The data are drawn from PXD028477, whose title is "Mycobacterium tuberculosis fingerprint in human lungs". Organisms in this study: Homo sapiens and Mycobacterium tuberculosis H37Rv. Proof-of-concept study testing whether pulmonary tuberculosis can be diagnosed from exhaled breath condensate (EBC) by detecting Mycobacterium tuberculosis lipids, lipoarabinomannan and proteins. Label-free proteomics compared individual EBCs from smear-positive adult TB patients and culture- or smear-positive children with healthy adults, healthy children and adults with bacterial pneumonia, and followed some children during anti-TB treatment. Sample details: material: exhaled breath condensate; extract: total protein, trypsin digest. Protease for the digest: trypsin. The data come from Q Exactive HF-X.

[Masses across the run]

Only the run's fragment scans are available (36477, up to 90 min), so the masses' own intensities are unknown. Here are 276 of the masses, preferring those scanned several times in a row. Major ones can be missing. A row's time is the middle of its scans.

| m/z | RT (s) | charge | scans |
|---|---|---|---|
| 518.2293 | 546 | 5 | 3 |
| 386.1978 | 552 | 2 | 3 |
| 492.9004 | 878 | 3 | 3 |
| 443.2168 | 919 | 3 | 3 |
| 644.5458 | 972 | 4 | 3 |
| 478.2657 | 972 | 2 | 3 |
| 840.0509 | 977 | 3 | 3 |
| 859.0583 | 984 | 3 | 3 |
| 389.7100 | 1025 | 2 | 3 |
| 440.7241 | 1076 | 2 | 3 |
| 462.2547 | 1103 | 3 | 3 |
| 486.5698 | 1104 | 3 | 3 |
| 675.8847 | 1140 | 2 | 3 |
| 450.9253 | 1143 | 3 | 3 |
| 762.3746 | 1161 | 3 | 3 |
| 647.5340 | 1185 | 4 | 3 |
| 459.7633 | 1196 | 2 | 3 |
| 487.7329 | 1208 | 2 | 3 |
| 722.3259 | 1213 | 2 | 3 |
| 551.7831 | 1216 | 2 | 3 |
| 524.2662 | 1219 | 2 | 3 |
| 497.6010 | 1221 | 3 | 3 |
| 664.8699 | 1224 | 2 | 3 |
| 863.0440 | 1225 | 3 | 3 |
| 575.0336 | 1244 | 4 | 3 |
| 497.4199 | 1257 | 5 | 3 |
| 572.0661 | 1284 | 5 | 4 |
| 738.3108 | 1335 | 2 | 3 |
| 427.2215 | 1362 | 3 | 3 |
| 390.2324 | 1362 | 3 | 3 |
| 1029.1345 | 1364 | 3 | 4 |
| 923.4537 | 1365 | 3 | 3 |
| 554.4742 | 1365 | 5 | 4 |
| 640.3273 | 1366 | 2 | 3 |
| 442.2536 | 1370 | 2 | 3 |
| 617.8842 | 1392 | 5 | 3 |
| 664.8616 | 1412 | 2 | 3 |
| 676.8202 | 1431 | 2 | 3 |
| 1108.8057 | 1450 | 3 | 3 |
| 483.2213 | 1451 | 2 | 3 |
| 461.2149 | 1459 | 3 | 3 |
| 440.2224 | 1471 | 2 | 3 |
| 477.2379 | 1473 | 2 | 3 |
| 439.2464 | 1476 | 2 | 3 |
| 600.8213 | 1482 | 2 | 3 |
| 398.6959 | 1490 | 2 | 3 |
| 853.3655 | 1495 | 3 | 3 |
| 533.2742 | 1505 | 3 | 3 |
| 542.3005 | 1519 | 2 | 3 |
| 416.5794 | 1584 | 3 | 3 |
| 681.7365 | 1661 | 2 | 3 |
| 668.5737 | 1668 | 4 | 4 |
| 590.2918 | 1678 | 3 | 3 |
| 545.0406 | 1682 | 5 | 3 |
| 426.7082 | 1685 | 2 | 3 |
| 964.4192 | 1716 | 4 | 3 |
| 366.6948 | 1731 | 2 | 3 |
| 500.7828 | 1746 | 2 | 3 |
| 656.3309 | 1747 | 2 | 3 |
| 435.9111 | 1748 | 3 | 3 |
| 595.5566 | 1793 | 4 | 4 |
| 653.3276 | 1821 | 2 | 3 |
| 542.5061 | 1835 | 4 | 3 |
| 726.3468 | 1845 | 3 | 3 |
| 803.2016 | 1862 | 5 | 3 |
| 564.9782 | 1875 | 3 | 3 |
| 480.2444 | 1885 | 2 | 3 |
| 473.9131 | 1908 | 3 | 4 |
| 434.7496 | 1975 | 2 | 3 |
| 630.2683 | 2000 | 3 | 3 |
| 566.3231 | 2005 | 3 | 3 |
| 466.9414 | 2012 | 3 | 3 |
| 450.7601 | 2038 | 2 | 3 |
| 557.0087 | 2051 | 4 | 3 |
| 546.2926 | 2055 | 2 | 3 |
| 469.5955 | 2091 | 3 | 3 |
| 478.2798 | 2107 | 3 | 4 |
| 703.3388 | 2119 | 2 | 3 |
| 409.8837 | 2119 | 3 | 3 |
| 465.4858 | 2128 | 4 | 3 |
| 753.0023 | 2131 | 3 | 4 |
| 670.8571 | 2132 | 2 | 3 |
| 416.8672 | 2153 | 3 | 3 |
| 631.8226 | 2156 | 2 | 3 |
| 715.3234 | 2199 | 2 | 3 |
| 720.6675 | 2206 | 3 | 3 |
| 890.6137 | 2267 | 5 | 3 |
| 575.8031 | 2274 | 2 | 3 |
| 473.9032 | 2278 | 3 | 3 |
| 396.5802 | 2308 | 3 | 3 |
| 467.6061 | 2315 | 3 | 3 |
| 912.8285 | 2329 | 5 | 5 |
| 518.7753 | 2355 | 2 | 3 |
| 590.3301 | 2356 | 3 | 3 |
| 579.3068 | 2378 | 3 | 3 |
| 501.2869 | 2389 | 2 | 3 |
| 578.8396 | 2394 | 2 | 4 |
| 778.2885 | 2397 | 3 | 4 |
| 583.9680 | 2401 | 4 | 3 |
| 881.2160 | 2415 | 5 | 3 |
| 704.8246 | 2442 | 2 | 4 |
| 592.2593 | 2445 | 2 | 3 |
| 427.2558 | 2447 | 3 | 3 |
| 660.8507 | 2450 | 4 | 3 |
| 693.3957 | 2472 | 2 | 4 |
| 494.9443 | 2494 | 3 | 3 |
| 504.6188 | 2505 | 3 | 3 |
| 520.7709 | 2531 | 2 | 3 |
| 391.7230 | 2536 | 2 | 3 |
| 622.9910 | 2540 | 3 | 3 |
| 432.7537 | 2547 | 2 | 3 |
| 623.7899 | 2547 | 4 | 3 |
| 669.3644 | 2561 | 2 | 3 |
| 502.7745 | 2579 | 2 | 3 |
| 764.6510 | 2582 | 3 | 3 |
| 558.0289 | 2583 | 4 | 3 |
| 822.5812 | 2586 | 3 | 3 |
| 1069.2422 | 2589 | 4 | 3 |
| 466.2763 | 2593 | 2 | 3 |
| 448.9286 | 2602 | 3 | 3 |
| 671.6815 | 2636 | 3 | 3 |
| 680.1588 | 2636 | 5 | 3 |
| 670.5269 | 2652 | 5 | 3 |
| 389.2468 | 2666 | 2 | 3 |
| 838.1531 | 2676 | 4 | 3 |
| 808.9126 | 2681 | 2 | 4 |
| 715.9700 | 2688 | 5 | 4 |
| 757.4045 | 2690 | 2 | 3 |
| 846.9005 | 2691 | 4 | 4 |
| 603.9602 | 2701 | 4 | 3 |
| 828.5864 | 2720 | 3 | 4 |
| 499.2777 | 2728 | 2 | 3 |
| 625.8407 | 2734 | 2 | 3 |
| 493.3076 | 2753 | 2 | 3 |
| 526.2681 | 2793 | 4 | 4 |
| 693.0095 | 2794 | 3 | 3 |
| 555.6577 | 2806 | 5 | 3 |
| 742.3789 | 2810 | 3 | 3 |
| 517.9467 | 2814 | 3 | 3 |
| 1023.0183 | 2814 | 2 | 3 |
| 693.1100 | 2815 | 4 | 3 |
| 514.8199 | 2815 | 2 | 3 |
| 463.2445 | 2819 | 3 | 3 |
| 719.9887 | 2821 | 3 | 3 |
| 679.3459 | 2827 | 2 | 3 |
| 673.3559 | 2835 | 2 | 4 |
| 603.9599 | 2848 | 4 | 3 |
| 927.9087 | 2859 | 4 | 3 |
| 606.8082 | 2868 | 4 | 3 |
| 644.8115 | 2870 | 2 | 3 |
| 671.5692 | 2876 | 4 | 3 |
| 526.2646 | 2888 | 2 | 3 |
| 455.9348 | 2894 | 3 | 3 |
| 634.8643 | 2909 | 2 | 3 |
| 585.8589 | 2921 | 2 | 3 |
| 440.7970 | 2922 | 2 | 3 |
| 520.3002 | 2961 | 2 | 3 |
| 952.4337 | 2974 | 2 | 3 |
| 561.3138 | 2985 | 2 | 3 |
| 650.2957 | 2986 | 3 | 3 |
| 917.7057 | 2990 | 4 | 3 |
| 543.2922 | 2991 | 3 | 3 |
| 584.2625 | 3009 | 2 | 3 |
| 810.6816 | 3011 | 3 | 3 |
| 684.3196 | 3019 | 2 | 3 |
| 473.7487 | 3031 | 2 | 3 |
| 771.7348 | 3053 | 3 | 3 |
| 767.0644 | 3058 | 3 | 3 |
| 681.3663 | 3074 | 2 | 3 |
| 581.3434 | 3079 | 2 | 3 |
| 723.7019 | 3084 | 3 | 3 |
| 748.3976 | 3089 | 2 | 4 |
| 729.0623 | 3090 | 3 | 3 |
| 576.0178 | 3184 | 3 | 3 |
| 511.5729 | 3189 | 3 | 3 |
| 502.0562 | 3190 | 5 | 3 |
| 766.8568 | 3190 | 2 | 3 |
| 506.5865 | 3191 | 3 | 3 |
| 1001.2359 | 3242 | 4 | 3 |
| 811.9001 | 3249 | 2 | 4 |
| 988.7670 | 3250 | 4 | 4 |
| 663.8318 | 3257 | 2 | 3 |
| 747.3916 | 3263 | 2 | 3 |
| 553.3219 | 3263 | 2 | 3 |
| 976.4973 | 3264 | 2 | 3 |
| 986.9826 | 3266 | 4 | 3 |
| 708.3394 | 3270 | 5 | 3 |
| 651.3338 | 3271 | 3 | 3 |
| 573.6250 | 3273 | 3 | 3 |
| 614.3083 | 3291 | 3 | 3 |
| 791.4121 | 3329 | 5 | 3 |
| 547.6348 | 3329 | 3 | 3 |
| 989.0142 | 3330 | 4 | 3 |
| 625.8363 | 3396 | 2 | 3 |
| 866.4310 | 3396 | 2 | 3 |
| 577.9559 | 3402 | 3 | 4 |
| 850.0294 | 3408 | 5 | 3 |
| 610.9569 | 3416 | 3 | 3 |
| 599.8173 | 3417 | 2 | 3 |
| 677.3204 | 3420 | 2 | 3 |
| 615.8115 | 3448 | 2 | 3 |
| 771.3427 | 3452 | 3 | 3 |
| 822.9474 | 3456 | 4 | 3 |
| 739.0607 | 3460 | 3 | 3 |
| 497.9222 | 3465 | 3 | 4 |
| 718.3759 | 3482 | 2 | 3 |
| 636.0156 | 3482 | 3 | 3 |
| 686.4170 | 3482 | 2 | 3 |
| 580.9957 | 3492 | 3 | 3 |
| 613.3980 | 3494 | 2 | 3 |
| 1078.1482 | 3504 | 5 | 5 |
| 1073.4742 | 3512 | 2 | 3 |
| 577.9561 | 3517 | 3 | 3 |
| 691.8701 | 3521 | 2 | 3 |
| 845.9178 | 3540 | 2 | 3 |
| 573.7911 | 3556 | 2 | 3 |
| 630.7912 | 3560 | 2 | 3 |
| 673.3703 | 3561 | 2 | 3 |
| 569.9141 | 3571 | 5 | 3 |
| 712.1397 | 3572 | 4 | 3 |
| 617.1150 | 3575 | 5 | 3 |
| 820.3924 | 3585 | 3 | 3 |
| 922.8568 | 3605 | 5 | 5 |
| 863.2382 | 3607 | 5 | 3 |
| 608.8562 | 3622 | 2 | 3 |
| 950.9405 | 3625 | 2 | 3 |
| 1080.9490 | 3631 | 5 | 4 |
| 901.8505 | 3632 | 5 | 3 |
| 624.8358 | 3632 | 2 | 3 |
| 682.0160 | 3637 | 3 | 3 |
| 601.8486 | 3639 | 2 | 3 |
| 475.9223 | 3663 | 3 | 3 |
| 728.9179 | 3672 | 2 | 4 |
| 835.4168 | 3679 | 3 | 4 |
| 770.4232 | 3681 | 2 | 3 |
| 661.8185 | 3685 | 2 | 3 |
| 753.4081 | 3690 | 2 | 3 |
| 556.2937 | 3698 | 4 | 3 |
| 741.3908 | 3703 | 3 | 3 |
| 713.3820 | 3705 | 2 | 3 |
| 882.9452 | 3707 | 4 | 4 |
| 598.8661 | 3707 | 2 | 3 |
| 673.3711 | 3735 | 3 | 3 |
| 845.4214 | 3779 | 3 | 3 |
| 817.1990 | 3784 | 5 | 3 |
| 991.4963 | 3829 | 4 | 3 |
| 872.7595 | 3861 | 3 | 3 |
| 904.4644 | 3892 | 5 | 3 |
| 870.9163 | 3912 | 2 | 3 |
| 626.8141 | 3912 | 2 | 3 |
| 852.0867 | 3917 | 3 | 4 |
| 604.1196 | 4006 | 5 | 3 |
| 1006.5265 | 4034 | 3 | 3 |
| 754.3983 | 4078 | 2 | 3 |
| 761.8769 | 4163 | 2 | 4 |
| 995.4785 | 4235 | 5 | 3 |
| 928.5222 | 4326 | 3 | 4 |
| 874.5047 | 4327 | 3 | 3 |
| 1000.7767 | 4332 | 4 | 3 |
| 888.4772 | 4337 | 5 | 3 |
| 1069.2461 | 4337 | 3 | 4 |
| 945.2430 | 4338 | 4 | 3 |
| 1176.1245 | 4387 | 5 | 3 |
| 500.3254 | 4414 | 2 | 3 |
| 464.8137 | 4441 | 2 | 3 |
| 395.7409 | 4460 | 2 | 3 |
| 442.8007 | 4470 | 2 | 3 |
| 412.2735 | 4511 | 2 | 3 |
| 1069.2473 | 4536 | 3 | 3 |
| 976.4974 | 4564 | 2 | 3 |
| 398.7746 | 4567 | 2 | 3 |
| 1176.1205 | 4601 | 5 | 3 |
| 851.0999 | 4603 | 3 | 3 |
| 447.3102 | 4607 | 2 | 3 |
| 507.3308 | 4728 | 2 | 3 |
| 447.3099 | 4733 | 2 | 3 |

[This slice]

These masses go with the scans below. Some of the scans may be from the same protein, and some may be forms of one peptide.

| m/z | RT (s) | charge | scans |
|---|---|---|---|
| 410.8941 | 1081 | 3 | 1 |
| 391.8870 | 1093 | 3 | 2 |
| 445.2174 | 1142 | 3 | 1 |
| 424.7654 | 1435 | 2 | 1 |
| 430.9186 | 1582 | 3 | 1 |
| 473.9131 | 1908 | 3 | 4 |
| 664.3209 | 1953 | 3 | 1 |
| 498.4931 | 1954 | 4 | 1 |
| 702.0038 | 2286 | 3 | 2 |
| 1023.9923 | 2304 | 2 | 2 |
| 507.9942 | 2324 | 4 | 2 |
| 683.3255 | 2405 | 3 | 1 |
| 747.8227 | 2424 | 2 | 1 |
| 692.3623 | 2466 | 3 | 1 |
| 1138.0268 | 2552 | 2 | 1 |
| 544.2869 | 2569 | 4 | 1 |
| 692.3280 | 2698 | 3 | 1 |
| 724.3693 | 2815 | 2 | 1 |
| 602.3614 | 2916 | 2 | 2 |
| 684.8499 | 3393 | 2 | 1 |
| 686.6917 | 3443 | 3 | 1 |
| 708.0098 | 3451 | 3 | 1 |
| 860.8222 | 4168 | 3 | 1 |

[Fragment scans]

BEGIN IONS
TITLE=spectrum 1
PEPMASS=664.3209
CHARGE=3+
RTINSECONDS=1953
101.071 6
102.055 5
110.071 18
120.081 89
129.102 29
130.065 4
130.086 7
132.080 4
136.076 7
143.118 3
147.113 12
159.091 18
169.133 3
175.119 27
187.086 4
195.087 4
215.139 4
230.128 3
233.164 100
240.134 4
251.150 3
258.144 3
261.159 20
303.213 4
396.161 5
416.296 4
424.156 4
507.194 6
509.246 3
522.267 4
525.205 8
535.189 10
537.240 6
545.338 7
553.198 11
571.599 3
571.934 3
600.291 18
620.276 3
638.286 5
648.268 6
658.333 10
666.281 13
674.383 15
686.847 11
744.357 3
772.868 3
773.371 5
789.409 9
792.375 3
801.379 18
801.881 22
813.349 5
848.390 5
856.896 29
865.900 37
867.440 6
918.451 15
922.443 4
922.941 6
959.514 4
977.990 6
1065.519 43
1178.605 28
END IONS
Ions assigned: y1 +R at 175.119, y2 +K at 303.213, y3 +I at 416.296, y4 +E at 545.338, y5 +E at 674.383, y6 +D at 789.409, y7 +E at 918.451, y8 +F at 1065.519, y9 +L at 1178.605, y10++ +H at 658.333, y11++ +G at 686.847, y12++ +D at 744.357, y13++ +G at 772.868, y14++ +G at 801.379, y15++ +E at 865.900, y16++ +I at 922.443, b2 +FI at 261.159, b8 at 813.349, y14-H2O++ at 792.375, y15-H2O++ at 856.896, a2 at 233.164, GH internal at 195.087, HL internal at 251.150, E immonium at 102.055, H immonium at 110.071, F immonium at 120.081, y13++ M+1 at 773.371, y14++ M+1 at 801.881, y16++ M+1 at 922.941
Ranked matches:
1) FIEGGDGHLFEDEEIKR 0.99
Protein: Periostin (POSTN, Q15063)

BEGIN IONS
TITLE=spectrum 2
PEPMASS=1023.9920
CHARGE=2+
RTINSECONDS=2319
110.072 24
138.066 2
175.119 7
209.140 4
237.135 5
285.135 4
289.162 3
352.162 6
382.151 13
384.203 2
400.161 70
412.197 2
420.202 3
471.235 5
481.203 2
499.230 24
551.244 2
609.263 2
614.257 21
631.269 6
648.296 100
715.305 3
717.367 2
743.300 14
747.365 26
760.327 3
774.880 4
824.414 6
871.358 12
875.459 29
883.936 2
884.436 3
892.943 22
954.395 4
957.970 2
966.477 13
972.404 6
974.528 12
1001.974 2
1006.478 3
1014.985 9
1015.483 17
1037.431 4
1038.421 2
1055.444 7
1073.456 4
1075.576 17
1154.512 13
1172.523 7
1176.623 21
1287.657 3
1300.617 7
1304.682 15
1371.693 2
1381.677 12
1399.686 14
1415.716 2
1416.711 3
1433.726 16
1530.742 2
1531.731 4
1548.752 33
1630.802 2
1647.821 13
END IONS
Ions assigned: y1 +R at 175.119, y2 +N at 289.162, y3 +M at 420.202, y4 +M at 551.244, y5 +P at 648.296, y6 +V at 747.365, y7 +K at 875.459, y8 +V at 974.528, y9 +T at 1075.576, y10 +T at 1176.623, y11 +Q at 1304.682, y12 +E at 1433.726, y12++ at 717.367, y13 +D at 1548.752, y13++ at 774.880, y14 +V at 1647.821, y14++ at 824.414, y15++ +H at 892.943, y16++ +F at 966.477, b3 +DFH at 400.161, b4 +V at 499.230, b5 +D at 614.257, b6 +E at 743.300, b7 +Q at 871.358, b8 +T at 972.404, b9 +T at 1073.456, b10 +V at 1172.523, b11 +K at 1300.617, b12 +V at 1399.686, y5-NH3 at 631.269, y11-NH3 at 1287.657, y12-H2O at 1415.716, y13-H2O at 1530.742, y13-NH3 at 1531.731, y14-NH3 at 1630.802, y15-H2O++ at 883.936, y15-NH3++ at 884.436, y16-NH3++ at 957.970, b3-H2O at 382.151, b8-H2O at 954.395, b9-H2O at 1055.444, b10-H2O at 1154.512, b12-H2O at 1381.677, a4 at 471.235, a6 at 715.305, a12 at 1371.693, prec-H2O++ at 1014.985, prec-NH3++ at 1015.483, HV-CO internal at 209.140, HV internal at 237.135, FH internal at 285.135, HVD internal at 352.162, FHV internal at 384.203, HVDE internal at 481.203, H immonium at 110.072, y12-H2O M+1 at 1416.711
Ranked matches:
1) DFHVDEQTTVKVPMMNR 0.99

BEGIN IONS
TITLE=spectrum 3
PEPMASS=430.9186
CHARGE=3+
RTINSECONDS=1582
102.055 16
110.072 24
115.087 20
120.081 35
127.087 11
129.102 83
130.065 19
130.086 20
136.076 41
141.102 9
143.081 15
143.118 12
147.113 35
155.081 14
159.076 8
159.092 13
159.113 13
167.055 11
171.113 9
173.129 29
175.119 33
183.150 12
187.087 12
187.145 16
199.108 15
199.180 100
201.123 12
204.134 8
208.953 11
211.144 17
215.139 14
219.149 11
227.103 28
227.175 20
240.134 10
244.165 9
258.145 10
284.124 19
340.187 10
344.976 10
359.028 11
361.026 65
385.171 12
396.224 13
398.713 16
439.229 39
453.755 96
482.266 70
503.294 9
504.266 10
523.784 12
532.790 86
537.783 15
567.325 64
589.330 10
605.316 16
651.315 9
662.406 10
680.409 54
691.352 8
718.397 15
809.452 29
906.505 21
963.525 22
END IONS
Ions assigned: y1 +R at 175.119, y3 +YT at 439.229, y4 +K at 567.325, y5 +I at 680.409, y6 +E at 809.452, y7 +P at 906.505, y7++ at 453.755, y8 +G at 963.525, y8++ at 482.266, y9++ +T at 532.790, y10++ +I at 589.330, b2 +II at 227.175, y6-H2O++ at 396.224, y9-H2O++ at 523.784, a2 at 199.180, GP-CO internal at 127.087, GP internal at 155.081, TG internal at 159.076, IT-CO internal at 187.145, PE-CO internal at 199.108, IT internal at 215.139, PE internal at 227.103, GPE internal at 284.124, PEI internal at 340.187, TGPE internal at 385.171, E immonium at 102.055, Y immonium at 136.076
Ranked matches:
1) IITGPEIKYTR 0.99
Protein: Periostin (POSTN, Q15063)

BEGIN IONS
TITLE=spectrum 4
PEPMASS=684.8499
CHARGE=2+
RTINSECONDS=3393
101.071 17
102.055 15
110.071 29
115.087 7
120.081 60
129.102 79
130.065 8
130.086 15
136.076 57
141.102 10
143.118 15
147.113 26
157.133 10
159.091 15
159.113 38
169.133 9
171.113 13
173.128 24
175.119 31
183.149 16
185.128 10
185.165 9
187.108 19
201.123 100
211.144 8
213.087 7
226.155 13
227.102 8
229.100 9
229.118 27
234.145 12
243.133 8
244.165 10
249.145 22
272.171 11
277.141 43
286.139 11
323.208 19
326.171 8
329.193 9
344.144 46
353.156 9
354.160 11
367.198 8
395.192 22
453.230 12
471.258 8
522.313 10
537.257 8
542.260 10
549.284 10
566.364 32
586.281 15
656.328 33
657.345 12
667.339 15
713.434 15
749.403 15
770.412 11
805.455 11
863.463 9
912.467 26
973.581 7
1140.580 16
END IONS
Ions assigned: y1 +K at 147.113, y2 +S at 234.145, y5 +TVD at 549.284, y7 +SL at 749.403, y8 +Y at 912.467, y10 +DI at 1140.580, b2 +DI at 229.118, b3 +D at 344.144, y1-H2O at 129.102, y1-NH3 at 130.086, a2 at 201.123, Y immonium at 136.076
Ranked matches:
1) DIDIYSLTVDSK 0.99

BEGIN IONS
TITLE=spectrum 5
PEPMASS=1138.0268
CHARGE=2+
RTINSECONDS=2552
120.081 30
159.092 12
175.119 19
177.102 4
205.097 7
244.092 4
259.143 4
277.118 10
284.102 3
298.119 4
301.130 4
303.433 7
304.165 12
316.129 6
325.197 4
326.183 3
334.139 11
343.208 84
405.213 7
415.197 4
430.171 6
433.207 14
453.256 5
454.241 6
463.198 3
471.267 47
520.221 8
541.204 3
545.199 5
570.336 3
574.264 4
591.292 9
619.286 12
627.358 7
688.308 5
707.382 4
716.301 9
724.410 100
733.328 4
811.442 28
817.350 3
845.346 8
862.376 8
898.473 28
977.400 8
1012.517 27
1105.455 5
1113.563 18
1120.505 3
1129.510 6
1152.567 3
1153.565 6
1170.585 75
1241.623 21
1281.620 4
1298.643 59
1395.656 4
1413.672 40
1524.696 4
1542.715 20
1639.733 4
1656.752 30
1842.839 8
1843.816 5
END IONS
Ions assigned: y1 +R at 175.119, y3 +PA at 343.208, y4 +Q at 471.267, y5 +V at 570.336, y6 +G at 627.358, y7 +P at 724.410, y8 +S at 811.442, y9 +S at 898.473, y10 +N at 1012.517, y11 +T at 1113.563, y12 +G at 1170.585, y13 +A at 1241.623, y14 +G at 1298.643, y15 +D at 1413.672, y16 +E at 1542.715, y17 +N at 1656.752, y18 +W at 1842.839, b3 +VGF at 304.165, b4 +E at 433.207, b5 +W at 619.286, b6 +N at 733.328, b7 +E at 862.376, b8 +D at 977.400, b10 +GA at 1105.455, y3-H2O at 325.197, y3-NH3 at 326.183, y4-H2O at 453.256, y4-NH3 at 454.241, y7-NH3 at 707.382, y12-H2O at 1152.567, y12-NH3 at 1153.565, y14-NH3 at 1281.620, y15-H2O at 1395.656, y16-H2O at 1524.696, y17-NH3 at 1639.733, b4-H2O at 415.197, b6-NH3 at 716.301, b7-NH3 at 845.346, a4 at 405.213, a5 at 591.292, prec-NH3++ at 1129.510, GF-CO internal at 177.102, GF internal at 205.097, NE internal at 244.092, FE internal at 277.118, EW-H2O internal at 298.119, WN internal at 301.130, EW internal at 316.129, GFE internal at 334.139, EWN internal at 430.171, FEW internal at 463.198, GFEW internal at 520.221, WNED internal at 545.199, F immonium at 120.081, W immonium at 159.092
Ranked matches:
1) VGFEWNEDGAGTNSSPGVQPAR 0.99

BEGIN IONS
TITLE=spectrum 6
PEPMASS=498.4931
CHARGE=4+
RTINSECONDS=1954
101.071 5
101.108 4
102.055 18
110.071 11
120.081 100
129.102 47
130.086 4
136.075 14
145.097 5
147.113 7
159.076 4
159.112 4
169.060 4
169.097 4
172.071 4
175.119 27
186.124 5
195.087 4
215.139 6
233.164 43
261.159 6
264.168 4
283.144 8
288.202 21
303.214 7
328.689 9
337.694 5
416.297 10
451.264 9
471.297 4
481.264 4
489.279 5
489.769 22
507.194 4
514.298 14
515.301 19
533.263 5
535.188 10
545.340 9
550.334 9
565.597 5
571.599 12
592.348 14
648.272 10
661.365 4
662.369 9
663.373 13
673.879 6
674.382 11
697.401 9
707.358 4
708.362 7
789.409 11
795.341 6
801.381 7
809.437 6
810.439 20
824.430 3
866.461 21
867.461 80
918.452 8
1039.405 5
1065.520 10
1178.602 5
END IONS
Same neutral mass as scan 1, at another charge and at about the same time. Recurring here: that scan's y3, y4, y5, y6, y7, y8, y9 and y14++.
Ions assigned: y1 +R at 175.119, y2 +K at 303.214, y3 +I at 416.297, y4 +E at 545.340, y5 +E at 674.382, y5++ at 337.694, y6 +D at 789.409, y7 +E at 918.452, y8 +F at 1065.520, y8++ at 533.263, y9 +L at 1178.602, y14++ at 801.381, b2 +FI at 261.159, y4-H2O++ at 264.168, y5-H2O++ at 328.689, b8-H2O at 795.341, a2 at 233.164, K immonium at 101.108, E immonium at 102.055, H immonium at 110.071, F immonium at 120.081
Ranked matches:
1) FIEGGDGHLFEDEEIKR 0.99
Protein: Periostin (POSTN, Q15063)

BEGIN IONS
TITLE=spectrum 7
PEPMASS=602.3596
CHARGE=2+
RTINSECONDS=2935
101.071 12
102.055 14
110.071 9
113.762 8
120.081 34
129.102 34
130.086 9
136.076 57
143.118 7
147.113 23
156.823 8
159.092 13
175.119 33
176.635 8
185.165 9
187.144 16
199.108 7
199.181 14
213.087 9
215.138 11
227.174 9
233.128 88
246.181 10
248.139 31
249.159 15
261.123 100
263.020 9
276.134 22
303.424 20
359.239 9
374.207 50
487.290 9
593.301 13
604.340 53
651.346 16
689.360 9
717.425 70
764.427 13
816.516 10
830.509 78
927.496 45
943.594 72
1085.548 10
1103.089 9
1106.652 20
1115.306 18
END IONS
Ions assigned: y1 +R at 175.119, y5 at 604.340, y6 +I at 717.425, y7 +L at 830.509, y8 +L at 943.594, y9 +Y at 1106.652, b2 +PY at 261.123, b3 +L at 374.207, b4 +L at 487.290, a2 at 233.128, LL-CO internal at 199.181, LL internal at 227.174, Q immonium at 101.071, Y immonium at 136.076
Ranked matches:
1) PYLLISTQIR 0.99
Protein: GTP cyclohydrolase 1 feedback regulatory protein (GCHFR, P30047)

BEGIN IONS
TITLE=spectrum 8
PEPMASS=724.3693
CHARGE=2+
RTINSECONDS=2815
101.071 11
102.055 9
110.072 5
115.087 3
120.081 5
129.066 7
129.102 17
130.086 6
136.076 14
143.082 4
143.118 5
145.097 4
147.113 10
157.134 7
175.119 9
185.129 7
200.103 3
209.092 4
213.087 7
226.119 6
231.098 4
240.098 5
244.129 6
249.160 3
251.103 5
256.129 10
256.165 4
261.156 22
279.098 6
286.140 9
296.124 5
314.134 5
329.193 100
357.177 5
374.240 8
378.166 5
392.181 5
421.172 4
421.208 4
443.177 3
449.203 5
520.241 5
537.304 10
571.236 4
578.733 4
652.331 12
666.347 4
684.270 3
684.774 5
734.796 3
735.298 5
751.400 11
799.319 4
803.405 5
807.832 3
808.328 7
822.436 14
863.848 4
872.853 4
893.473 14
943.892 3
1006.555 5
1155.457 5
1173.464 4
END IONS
Ions assigned: y1 +K at 147.113, y5 at 666.347, y6 +H at 803.405, b2 +[Formyl]-VQ at 256.129, y1-H2O at 129.102, y1-NH3 at 130.086, y10-NH3++ at 652.331, Q immonium at 101.071, E immonium at 102.055, H immonium at 110.072, F immonium at 120.081, Y immonium at 136.076
Ranked matches:
1) [Formyl]-VQFELHYQEVK 0.40
2) other 0.60

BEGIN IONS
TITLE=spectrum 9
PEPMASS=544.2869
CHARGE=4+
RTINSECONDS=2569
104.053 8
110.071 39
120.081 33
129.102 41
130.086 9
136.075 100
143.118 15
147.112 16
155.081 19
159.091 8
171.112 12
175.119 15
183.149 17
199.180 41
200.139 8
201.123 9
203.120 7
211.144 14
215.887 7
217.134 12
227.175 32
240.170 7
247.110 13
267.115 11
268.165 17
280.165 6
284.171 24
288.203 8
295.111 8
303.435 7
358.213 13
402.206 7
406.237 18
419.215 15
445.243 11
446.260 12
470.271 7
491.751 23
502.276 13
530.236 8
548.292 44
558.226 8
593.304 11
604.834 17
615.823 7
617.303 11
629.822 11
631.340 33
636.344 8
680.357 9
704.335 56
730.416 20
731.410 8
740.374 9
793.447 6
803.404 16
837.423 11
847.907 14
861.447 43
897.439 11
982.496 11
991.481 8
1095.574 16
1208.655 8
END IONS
Ions assigned: y1 +K at 147.112, y2 +H at 284.171, y4 +AF at 502.276, y5 +D at 617.303, y6 +S at 704.335, y7 +V at 803.404, y7++ at 402.206, y15++ at 847.907, y16++ +V at 897.439, y18++ +GI at 982.496, y18++++ at 491.751, b2 +LP at 211.144, b3 +G at 268.165, b11 at 1095.574, b11++ at 548.292, b12 +L at 1208.655, b12++ at 604.834, y1-H2O at 129.102, y1-NH3 at 130.086, a2 at 183.149, a3 at 240.170, GI-CO internal at 143.118, PG internal at 155.081, GI internal at 171.112, H immonium at 110.071, F immonium at 120.081, Y immonium at 136.075
Ranked matches:
1) LPGIVAEGRSDLYVSDAFHK 0.99

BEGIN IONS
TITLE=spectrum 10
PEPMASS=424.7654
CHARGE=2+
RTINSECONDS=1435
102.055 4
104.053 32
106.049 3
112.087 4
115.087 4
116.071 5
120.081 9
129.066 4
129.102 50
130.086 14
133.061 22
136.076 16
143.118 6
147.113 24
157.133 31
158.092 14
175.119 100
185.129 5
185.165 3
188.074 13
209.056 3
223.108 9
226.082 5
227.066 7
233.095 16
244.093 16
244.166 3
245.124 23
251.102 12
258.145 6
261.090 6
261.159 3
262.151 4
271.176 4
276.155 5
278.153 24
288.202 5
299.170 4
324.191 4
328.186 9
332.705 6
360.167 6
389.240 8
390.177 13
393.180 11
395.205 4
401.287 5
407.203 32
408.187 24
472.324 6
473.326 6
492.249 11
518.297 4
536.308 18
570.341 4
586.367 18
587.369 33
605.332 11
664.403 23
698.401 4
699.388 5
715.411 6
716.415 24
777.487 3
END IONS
Ions assigned: y1 +K at 147.113, y2 +E at 276.155, y3 +L at 389.240, y4 +F at 536.308, y5 +K at 664.403, y5++ at 332.705, b2 +LA at 185.129, y1-H2O at 129.102, y1-NH3 at 130.086, y2-H2O at 258.145, y4-H2O at 518.297, y5-NH3++ at 324.191, a2 at 157.133, E immonium at 102.055, F immonium at 120.081
Ranked matches:
1) LAKFLEK 0.95

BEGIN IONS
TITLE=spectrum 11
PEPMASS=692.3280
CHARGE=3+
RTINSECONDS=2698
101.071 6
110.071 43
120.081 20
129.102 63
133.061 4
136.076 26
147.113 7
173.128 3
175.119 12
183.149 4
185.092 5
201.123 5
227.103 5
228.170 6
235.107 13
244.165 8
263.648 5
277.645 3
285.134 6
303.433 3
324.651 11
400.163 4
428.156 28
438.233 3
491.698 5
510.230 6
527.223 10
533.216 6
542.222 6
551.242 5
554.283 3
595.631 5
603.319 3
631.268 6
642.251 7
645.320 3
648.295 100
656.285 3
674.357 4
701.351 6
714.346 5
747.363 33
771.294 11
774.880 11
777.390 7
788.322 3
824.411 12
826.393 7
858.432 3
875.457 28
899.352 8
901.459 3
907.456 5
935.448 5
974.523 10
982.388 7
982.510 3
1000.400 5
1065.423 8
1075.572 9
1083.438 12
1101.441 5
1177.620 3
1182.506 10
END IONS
Against scan 2, this peptide measures about 27.99 Da heavier. Recurring here: scan 2's y4, y5, y6, y7, y8, y9, y13++ and y14++. Shifted by that mass: that scan's b3 to 428.156, b4 to 527.223, b5 to 642.251, b6 to 771.294, b7 to 899.352.
Ions assigned: y1 +R at 175.119, y4 +MMN at 551.242, y5 +P at 648.295, y5++ at 324.651, y6 +V at 747.363, y7 +K at 875.457, y7++ at 438.233, y8 +V at 974.523, y9 +T at 1075.572, y13++ at 774.880, y14++ +V at 824.411, y15+++ +H at 595.631, b3 +[Formyl]-DFH at 428.156, b4 +V at 527.223, b5 +D at 642.251, b6 +E at 771.294, b7 +Q at 899.352, b8 +T at 1000.400, b9 +T at 1101.441, b12++ +VKV at 714.346, y5-NH3 at 631.268, y7-NH3 at 858.432, b8-H2O at 982.388, b8-H2O++ at 491.698, b9-H2O at 1083.438, b9-H2O++ at 542.222, b10-H2O at 1182.506, a3 at 400.163, TV-CO internal at 173.128, TV internal at 201.123, VK internal at 228.170, FH internal at 285.134, Q immonium at 101.071, H immonium at 110.071, F immonium at 120.081
Ranked matches:
1) [Formyl]-DFHVDEQTTVKVPMMNR 0.65
2) other 0.35

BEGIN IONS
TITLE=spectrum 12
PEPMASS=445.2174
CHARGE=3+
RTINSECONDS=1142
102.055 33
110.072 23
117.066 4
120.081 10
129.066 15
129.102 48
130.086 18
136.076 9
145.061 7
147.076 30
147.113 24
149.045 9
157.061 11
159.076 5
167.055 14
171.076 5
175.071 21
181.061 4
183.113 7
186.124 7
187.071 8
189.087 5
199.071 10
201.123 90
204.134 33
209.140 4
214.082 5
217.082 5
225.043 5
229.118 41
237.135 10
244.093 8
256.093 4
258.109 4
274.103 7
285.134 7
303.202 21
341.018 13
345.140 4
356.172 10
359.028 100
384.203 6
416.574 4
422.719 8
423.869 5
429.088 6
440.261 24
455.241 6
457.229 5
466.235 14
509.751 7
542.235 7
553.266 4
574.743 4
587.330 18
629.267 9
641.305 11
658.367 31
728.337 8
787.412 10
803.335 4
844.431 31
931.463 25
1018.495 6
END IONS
Ions assigned: y1 +K at 147.113, y2 +G at 204.134, y3 +V at 303.202, y4 +H at 440.261, y5 +F at 587.330, y6 +A at 658.367, y7 +E at 787.412, y8 +G at 844.431, y8++ at 422.719, y9 +S at 931.463, y9++ at 466.235, y10 +S at 1018.495, y10++ at 509.751, y11++ +S at 553.266, b2 +VE at 229.118, y1-H2O at 129.102, y1-NH3 at 130.086, y2-H2O at 186.124, y9-H2O++ at 457.229, a2 at 201.123, SG-CO internal at 117.066, SG internal at 145.061, SS-CO internal at 147.076, SS-H2O internal at 157.061, GE-CO internal at 159.076, SS internal at 175.071, GE internal at 187.071, ES-CO internal at 189.087, ES-H2O internal at 199.071, HV-CO internal at 209.140, ES internal at 217.082, HV internal at 237.135, SGE-H2O internal at 256.093, GEA internal at 258.109, SGE internal at 274.103, FH internal at 285.134, SGEA internal at 345.140, AFH internal at 356.172, FHV internal at 384.203, AFHV internal at 455.241, E immonium at 102.055, H immonium at 110.072, F immonium at 120.081
Ranked matches:
1) VESSSGEAFHVGK 0.99

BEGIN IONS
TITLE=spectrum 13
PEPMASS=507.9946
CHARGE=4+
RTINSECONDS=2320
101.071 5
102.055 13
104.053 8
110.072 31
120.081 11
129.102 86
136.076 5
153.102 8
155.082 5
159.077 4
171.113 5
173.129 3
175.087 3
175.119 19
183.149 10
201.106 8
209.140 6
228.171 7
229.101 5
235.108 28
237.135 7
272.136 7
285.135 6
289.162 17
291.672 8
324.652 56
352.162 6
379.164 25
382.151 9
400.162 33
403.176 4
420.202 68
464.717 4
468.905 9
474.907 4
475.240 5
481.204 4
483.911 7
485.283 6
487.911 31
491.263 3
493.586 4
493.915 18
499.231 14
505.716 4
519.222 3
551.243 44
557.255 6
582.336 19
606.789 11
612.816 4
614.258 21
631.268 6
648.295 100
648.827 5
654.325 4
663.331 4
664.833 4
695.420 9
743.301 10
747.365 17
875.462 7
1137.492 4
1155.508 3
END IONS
Ions assigned: y1 +R at 175.119, y2 +N at 289.162, y3 +M at 420.202, y4 +M at 551.243, y5 +P at 648.295, y5++ at 324.652, y6 +V at 747.365, y7 +K at 875.462, b3 +DFH at 400.162, b4 +V at 499.231, b5 +D at 614.258, b6 +E at 743.301, b13+++ at 493.586, y2-NH3 at 272.136, y3-NH3 at 403.176, y5-NH3 at 631.268, b3-H2O at 382.151, b9-H2O++ at 519.222, b10-NH3 at 1137.492, a2 at 235.108, PM-CO internal at 201.106, HV-CO internal at 209.140, VK internal at 228.171, PM internal at 229.101, HV internal at 237.135, FH internal at 285.135, HVD internal at 352.162, HVDE internal at 481.204, Q immonium at 101.071, E immonium at 102.055, M immonium at 104.053, H immonium at 110.072, F immonium at 120.081
Ranked matches:
1) DFHVDEQTT[Dehydrated]VKVPMMNR 0.45
2) DFHVDEQT[Dehydrated]TVKVPMMNR 0.40
3) other 0.15
These differ only in where the modification sits.

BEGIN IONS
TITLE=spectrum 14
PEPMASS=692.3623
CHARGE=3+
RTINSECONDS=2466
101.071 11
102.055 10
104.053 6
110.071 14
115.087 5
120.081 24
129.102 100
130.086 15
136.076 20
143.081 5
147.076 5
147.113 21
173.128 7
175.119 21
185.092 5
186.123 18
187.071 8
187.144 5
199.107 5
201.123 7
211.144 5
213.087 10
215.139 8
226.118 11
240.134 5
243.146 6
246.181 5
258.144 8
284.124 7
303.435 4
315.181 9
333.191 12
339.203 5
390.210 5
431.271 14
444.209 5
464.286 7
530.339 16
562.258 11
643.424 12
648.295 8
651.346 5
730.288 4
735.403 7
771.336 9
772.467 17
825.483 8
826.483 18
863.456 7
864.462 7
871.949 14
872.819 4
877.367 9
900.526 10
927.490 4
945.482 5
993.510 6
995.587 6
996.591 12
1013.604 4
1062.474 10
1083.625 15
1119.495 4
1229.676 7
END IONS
Ions assigned: y1 +R at 175.119, y3 +AK[Carbamidomethyl] at 431.271, y4 +V at 530.339, y5 +L at 643.424, y6 +E at 772.467, y7 +Q at 900.526, y8 +L at 1013.604, y10 +TD at 1229.676, y15++ at 871.949, y16++ +F at 945.482, b2 +GK at 186.123, b3 +F at 333.191, b10 at 1062.474, y8-H2O at 995.587, y8-NH3 at 996.591, b3-H2O at 315.181, PDA internal at 284.124, Q immonium at 101.071, E immonium at 102.055, F immonium at 120.081
Ranked matches:
1) GKFPDATETDLQELVAK[Carbamidomethyl]R 0.75
2) other 0.25

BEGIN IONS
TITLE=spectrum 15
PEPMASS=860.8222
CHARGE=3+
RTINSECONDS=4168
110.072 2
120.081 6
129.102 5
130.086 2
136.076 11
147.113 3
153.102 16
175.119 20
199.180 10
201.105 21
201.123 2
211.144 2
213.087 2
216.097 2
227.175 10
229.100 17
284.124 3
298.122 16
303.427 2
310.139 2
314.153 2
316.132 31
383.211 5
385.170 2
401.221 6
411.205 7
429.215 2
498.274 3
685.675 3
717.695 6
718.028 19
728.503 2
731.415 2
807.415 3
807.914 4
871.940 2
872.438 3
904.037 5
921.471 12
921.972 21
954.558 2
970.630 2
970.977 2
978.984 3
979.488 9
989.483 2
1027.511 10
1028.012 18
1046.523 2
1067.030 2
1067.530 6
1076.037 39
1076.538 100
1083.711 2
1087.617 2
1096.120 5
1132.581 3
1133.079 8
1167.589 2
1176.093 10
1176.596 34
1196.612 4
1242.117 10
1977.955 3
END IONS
Ions assigned: y1 +K at 147.113, y6 at 728.503, y8 +EI at 970.630, y9 +L at 1083.711, y16++ at 904.037, y17++ +T at 954.558, y20++ +PAD at 1096.120, b2 +LL at 227.175, y1-H2O at 129.102, y1-NH3 at 130.086, a2 at 199.180, Y immonium at 136.076
Ranked matches:
1) LLYPADTPVGNDQLLEILNKLIK 0.90
Protein: Periostin (POSTN, Q15063)

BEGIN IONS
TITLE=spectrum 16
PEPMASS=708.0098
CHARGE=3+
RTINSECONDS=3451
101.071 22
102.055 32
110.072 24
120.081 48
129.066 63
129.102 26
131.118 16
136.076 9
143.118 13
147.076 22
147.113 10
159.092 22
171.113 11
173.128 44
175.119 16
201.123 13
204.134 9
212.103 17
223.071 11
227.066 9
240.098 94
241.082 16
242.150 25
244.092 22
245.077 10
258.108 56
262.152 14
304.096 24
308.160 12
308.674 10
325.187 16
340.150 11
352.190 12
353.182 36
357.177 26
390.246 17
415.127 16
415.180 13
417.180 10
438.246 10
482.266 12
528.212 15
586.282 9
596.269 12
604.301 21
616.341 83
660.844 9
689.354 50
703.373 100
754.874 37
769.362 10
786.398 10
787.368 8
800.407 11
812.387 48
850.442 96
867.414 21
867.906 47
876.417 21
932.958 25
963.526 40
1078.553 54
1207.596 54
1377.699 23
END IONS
Ions assigned: y1 +R at 175.119, y2 +S at 262.152, y3 +K at 390.246, y5 +PE at 616.341, y5++ at 308.674, y6 +S at 703.373, y6++ at 352.190, y7 +F at 850.442, y8 +L at 963.526, y8++ at 482.266, y9 +D at 1078.553, y10 +E at 1207.596, y10++ at 604.301, y11++ +L at 660.844, y12 +G at 1377.699, y12++ at 689.354, y13++ +M at 754.874, y14++ +D at 812.387, y15++ +Q at 876.417, y16++ +L at 932.958, b2 +EQ at 258.108, y15-H2O++ at 867.414, y15-NH3++ at 867.906, b2-H2O at 240.098, b2-NH3 at 241.082, b3-H2O at 353.182, b5-H2O at 596.269, a1 at 102.055, GL-CO internal at 143.118, GL internal at 171.113, ED-H2O internal at 227.066, QL internal at 242.150, QD internal at 244.092, ED internal at 245.077, DMG internal at 304.096, LQD internal at 357.177, GLED internal at 415.180, DMGL internal at 417.180, Q immonium at 101.071, F immonium at 120.081
Ranked matches:
1) EQLQDMGLEDLFSPEKSR 0.99

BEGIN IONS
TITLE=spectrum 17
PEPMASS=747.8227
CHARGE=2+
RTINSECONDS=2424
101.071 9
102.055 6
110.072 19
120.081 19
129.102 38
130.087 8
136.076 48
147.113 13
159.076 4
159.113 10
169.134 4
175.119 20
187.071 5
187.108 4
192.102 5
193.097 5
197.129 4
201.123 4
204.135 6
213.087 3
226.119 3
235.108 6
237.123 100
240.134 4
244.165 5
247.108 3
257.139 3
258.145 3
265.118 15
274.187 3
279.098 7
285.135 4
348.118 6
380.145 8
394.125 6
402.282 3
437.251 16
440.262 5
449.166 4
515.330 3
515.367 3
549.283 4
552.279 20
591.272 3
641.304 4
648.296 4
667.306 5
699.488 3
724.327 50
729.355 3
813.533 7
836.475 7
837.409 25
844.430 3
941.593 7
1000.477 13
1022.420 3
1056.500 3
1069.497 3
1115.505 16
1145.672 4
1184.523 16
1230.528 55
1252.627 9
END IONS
Ions assigned: y1 +R at 175.119, y2 +V at 274.187, y3 +Y at 437.251, y4 +D at 552.279, y5 +D at 667.306, y6 +G at 724.327, y7 +L at 837.409, y8 +Y at 1000.477, y9 +S[Formyl] at 1115.505, y10 +D at 1230.528, b2 +TY at 265.118, b3 +D at 380.145, b2-H2O at 247.108, a2 at 237.123, YD internal at 279.098, YDS[Formyl] internal at 394.125, Y immonium at 136.076
Ranked matches:
1) TYDS[Formyl]YLGDDYVR 0.90

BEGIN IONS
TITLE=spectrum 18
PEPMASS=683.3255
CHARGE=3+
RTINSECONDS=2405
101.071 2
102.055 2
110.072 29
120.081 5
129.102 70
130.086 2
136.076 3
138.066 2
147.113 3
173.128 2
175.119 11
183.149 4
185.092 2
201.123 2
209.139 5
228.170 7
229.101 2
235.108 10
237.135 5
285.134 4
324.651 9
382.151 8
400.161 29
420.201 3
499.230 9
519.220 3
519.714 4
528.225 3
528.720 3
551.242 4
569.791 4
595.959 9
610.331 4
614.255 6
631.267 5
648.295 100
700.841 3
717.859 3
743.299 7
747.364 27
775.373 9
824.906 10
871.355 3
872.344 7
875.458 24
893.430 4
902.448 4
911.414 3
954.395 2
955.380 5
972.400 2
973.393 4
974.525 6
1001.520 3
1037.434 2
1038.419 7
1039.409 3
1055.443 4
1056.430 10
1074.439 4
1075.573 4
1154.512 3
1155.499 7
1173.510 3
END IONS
Against scan 2, the neutral mass is about 0.99 Da heavier. Recurring here: scan 2's y1, y3, y4, y5, y6, y7, y8 and y9. Moved by the same mass, divided by the ion's charge: that scan's b7 to 872.344, b8 to 973.393, b9 to 1074.439, b10 to 1173.510, y12++ to 717.859.
Ions assigned: y1 +R at 175.119, y3 +MN at 420.201, y4 +M at 551.242, y5 +P at 648.295, y5++ at 324.651, y6 +V at 747.364, y7 +K at 875.458, y8 +V at 974.525, y9 +T at 1075.573, y12++ +EQ[Deamidated]T at 717.859, y13++ +D at 775.373, y14++ +V at 824.906, y15++ +H at 893.430, y15+++ at 595.959, b3 +DFH at 400.161, b4 +V at 499.230, b5 +D at 614.255, b6 +E at 743.299, b7 +Q[Deamidated] at 872.344, b8 +T at 973.393, b9 +T at 1074.439, b10 +V at 1173.510, b12++ +KV at 700.841, y5-NH3 at 631.267, b3-H2O at 382.151, b8-H2O at 955.380, b9-H2O at 1056.430, b9-H2O++ at 528.720, b10-H2O at 1155.499, a2 at 235.108, TV-CO internal at 173.128, TV internal at 201.123, HV-CO internal at 209.139, VK internal at 228.170, PM internal at 229.101, HV internal at 237.135, FH internal at 285.134, E immonium at 102.055, H immonium at 110.072, F immonium at 120.081
Ranked matches:
1) DFHVDEQ[Deamidated]TTVKVPMMNR 0.95

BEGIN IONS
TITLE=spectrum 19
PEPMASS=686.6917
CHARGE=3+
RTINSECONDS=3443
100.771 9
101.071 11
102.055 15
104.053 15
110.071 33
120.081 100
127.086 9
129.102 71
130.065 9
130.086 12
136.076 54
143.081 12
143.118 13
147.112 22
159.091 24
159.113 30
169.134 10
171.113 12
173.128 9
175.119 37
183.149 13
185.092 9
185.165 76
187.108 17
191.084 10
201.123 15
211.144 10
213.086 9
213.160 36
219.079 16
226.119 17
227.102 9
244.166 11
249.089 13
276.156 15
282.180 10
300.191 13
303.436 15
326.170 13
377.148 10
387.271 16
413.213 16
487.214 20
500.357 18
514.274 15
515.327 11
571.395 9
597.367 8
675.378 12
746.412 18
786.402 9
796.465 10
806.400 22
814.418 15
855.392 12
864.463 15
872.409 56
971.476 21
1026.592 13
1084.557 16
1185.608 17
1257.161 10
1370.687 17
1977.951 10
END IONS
Ions assigned: y2 +KE at 276.156, y3 +H at 413.213, y6 +WC[Carbamidomethyl]L at 872.409, y7 +V at 971.476, y8 +L at 1084.557, y9 +T at 1185.608, y11 +GQ at 1370.687, y14++ +TGV at 814.418, b2 +VL at 213.160, b3 +S at 300.191, y6-NH3 at 855.392, b3-H2O at 282.180, b5-H2O at 514.274, a2 at 185.165, SMTG internal at 377.148, Q immonium at 101.071, E immonium at 102.055, M immonium at 104.053, H immonium at 110.071, W immonium at 159.091
Ranked matches:
1) VLSMTGVGQTLVWC[Carbamidomethyl]LHKE 0.99
Protein: GTP cyclohydrolase 1 feedback regulatory protein (GCHFR, P30047)

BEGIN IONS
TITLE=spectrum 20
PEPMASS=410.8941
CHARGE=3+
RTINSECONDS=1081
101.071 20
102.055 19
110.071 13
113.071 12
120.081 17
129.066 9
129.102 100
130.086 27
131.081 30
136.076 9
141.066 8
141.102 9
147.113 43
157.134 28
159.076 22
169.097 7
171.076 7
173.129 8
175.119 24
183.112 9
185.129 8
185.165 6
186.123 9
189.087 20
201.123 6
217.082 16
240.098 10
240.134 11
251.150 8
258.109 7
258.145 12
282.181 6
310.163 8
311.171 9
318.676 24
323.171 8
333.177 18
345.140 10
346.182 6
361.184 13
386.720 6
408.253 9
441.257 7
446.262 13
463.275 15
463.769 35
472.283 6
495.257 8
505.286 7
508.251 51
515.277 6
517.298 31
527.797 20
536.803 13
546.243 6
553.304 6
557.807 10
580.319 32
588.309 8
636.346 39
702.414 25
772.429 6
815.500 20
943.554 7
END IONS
Ions assigned: y1 +K at 147.113, y3 +GE at 333.177, y4 +L at 446.262, y5 +A at 517.298, y6 +K[Carbamidomethyl] at 702.414, y7 +L at 815.500, y7++ at 408.253, y8 +Q at 943.554, y8++ at 472.283, y9++ +E at 536.803, y10++ +S at 580.319, b2 +AS at 159.076, y1-H2O at 129.102, y1-NH3 at 130.086, y2-H2O at 258.145, y8-H2O++ at 463.275, y8-NH3++ at 463.769, y9-H2O++ at 527.797, b2-H2O at 141.066, a2 at 131.081, SEQ internal at 345.140, Q immonium at 101.071, E immonium at 102.055
Ranked matches:
1) ASEQLK[Carbamidomethyl]ALGEK 0.90

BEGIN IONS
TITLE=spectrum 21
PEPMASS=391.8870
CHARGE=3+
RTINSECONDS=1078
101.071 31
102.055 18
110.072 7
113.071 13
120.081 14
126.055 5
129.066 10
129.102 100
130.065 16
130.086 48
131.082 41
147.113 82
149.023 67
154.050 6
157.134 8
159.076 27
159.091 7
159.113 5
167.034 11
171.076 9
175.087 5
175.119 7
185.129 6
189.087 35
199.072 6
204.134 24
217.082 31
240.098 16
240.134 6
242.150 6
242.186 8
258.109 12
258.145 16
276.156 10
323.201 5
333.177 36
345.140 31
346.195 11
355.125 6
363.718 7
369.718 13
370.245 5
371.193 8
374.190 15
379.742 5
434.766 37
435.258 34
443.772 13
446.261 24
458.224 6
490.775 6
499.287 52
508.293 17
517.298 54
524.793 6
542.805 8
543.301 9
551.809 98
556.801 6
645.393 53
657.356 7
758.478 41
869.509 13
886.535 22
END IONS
Against scan 20, this peptide measures about 57.02 Da lighter. Recurring here: that scan's b2, y1, y3, y4 and y5. Shifted by that mass, divided by the ion's charge: that scan's y6 to 645.393, y7 to 758.478, y7++ to 379.742, y8 to 886.535, y8++ to 443.772.
Ions assigned: y1 +K at 147.113, y2 +E at 276.156, y3 +G at 333.177, y4 +L at 446.261, y5 +A at 517.298, y6 +K at 645.393, y6++ at 323.201, y7 +L at 758.478, y7++ at 379.742, y8 +Q at 886.535, y8++ at 443.772, y9++ +E at 508.293, y10++ +S at 551.809, b2 +AS at 159.076, b6 at 657.356, y1-H2O at 129.102, y1-NH3 at 130.086, y2-H2O at 258.145, y5-H2O at 499.287, y8-NH3 at 869.509, y8-H2O++ at 434.766, y8-NH3++ at 435.258, y10-H2O++ at 542.805, y10-NH3++ at 543.301, a2 at 131.082, AL-CO internal at 157.134, AL internal at 185.129, SE-CO internal at 189.087, SE-H2O internal at 199.072, SE internal at 217.082, EQ-H2O internal at 240.098, QL internal at 242.150, LK internal at 242.186, EQ internal at 258.109, SEQ internal at 345.140, QLK internal at 370.245, EQL internal at 371.193, SEQL internal at 458.224, Q immonium at 101.071, E immonium at 102.055
Ranked matches:
1) ASEQLKALGEK 0.99

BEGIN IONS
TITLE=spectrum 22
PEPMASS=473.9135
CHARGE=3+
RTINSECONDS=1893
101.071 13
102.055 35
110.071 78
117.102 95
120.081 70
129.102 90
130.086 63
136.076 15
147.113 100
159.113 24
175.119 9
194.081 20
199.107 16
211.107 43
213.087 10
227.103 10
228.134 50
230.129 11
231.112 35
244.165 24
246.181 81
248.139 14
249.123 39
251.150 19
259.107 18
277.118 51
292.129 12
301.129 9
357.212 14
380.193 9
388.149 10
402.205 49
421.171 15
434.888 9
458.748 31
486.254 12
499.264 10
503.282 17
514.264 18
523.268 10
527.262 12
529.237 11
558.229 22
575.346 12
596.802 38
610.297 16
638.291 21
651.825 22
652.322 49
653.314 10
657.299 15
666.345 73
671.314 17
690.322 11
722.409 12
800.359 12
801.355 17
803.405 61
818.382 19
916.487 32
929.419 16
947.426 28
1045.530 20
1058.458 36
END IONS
Ions assigned: y1 +K at 147.113, y2 +V at 246.181, y4 +QE at 503.282, y5 +Y at 666.345, y6 +H at 803.405, y6++ at 402.205, y7 +L at 916.487, y7++ at 458.748, y9++ +FE at 596.802, b2 +VQ at 228.134, y1-H2O at 129.102, y1-NH3 at 130.086, y3-H2O at 357.212, y4-NH3 at 486.254, y8-H2O++ at 514.264, y10-H2O++ at 651.825, y10-NH3++ at 652.322, b2-NH3 at 211.107, FE-CO internal at 249.123, LH internal at 251.150, FE-H2O internal at 259.107, FE internal at 277.118, YQ internal at 292.129, HY internal at 301.129, ELH internal at 380.193, YQE internal at 421.171, FELH internal at 527.262, HYQE internal at 558.229, Q immonium at 101.071, E immonium at 102.055, H immonium at 110.071, F immonium at 120.081, Y immonium at 136.076
Ranked matches:
1) VQFELHYQEVK 0.99

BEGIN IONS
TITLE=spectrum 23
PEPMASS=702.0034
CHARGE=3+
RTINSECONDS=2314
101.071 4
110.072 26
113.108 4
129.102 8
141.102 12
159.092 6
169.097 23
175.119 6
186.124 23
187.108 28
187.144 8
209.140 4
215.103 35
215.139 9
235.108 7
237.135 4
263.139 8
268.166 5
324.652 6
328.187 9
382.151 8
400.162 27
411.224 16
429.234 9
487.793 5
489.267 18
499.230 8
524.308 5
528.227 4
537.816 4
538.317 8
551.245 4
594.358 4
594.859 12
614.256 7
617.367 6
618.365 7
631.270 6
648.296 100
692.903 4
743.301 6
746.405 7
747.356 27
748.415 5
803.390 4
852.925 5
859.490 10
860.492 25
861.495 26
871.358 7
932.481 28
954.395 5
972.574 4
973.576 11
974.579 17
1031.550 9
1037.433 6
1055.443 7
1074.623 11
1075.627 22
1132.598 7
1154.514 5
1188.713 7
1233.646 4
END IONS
Compared with scan 2, the neutral mass is about 57.02 Da heavier. The peaks in common include scan 2's b3, b4, b5, b6, b7, y1, y4 and y5. Moved by the same mass, divided by the ion's charge: scan 2's y7 to 932.481, y8 to 1031.550, y9 to 1132.598, y10 to 1233.646, y13++ to 803.390.
Ions assigned: y1 +R at 175.119, y4 +MMN at 551.245, y5 +P at 648.296, y5++ at 324.652, y7 +K[Carbamidomethyl]V at 932.481, y8 +V at 1031.550, y9 +T at 1132.598, y10 +T at 1233.646, y13++ +DEQ at 803.390, y14++ +V at 852.925, b3 +DFH at 400.162, b4 +V at 499.230, b5 +D at 614.256, b6 +E at 743.301, b7 +Q at 871.358, y5-NH3 at 631.270, b3-H2O at 382.151, b8-H2O at 954.395, b9-H2O at 1055.443, b9-H2O++ at 528.227, b10-H2O at 1154.514, a2 at 235.108, VD-CO internal at 187.108, HV-CO internal at 209.140, VD internal at 215.103, HV internal at 237.135, Q immonium at 101.071, H immonium at 110.072
Ranked matches:
1) DFHVDEQTTVK[Carbamidomethyl]VPMMNR 0.75
2) other 0.25

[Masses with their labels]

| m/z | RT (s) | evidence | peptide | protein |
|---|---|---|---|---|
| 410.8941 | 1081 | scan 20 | ASEQLK[Carbamidomethyl]ALGEK | - |
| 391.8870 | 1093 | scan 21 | ASEQLKALGEK | - |
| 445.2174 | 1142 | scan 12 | VESSSGEAFHVGK | - |
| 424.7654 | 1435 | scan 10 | LAKFLEK | - |
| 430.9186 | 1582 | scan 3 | IITGPEIKYTR | POSTN |
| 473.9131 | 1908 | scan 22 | VQFELHYQEVK | - |
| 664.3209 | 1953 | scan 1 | FIEGGDGHLFEDEEIKR | POSTN |
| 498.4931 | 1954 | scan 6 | FIEGGDGHLFEDEEIKR | POSTN |
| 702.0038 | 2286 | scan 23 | DFHVDEQTTVK[Carbamidomethyl]VPMMNR (uncertain) | - |
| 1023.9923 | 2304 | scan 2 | DFHVDEQTTVKVPMMNR | - |
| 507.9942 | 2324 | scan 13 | DFHVDEQTT[Dehydrated]VKVPMMNR (site uncertain) | - |
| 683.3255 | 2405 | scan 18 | DFHVDEQ[Deamidated]TTVKVPMMNR | - |
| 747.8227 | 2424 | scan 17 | TYDS[Formyl]YLGDDYVR | - |
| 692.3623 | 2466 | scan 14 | GKFPDATETDLQELVAK[Carbamidomethyl]R (uncertain) | - |
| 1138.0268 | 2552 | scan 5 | VGFEWNEDGAGTNSSPGVQPAR | - |
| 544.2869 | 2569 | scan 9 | LPGIVAEGRSDLYVSDAFHK | - |
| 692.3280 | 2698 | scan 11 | [Formyl]-DFHVDEQTTVKVPMMNR (uncertain) | - |
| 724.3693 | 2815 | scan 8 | [Formyl]-VQFELHYQEVK (only a guess) | - |
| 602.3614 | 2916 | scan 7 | PYLLISTQIR | GCHFR |
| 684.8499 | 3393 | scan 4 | DIDIYSLTVDSK | - |
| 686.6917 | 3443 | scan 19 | VLSMTGVGQTLVWC[Carbamidomethyl]LHKE | GCHFR |
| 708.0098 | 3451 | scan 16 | EQLQDMGLEDLFSPEKSR | - |
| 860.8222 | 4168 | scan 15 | LLYPADTPVGNDQLLEILNKLIK | POSTN |

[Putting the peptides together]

- Scans 1, 3, 6 and 15: 3 peptides of Periostin (POSTN, Q15063). These scans cover residues 627-649, 754-764 and 790-806 of its 836 residues.
- Scans 7 and 19: 2 peptides of GTP cyclohydrolase 1 feedback regulatory protein (GCHFR, P30047). These scans cover residues 2-11 and 67-84 of its 84 residues.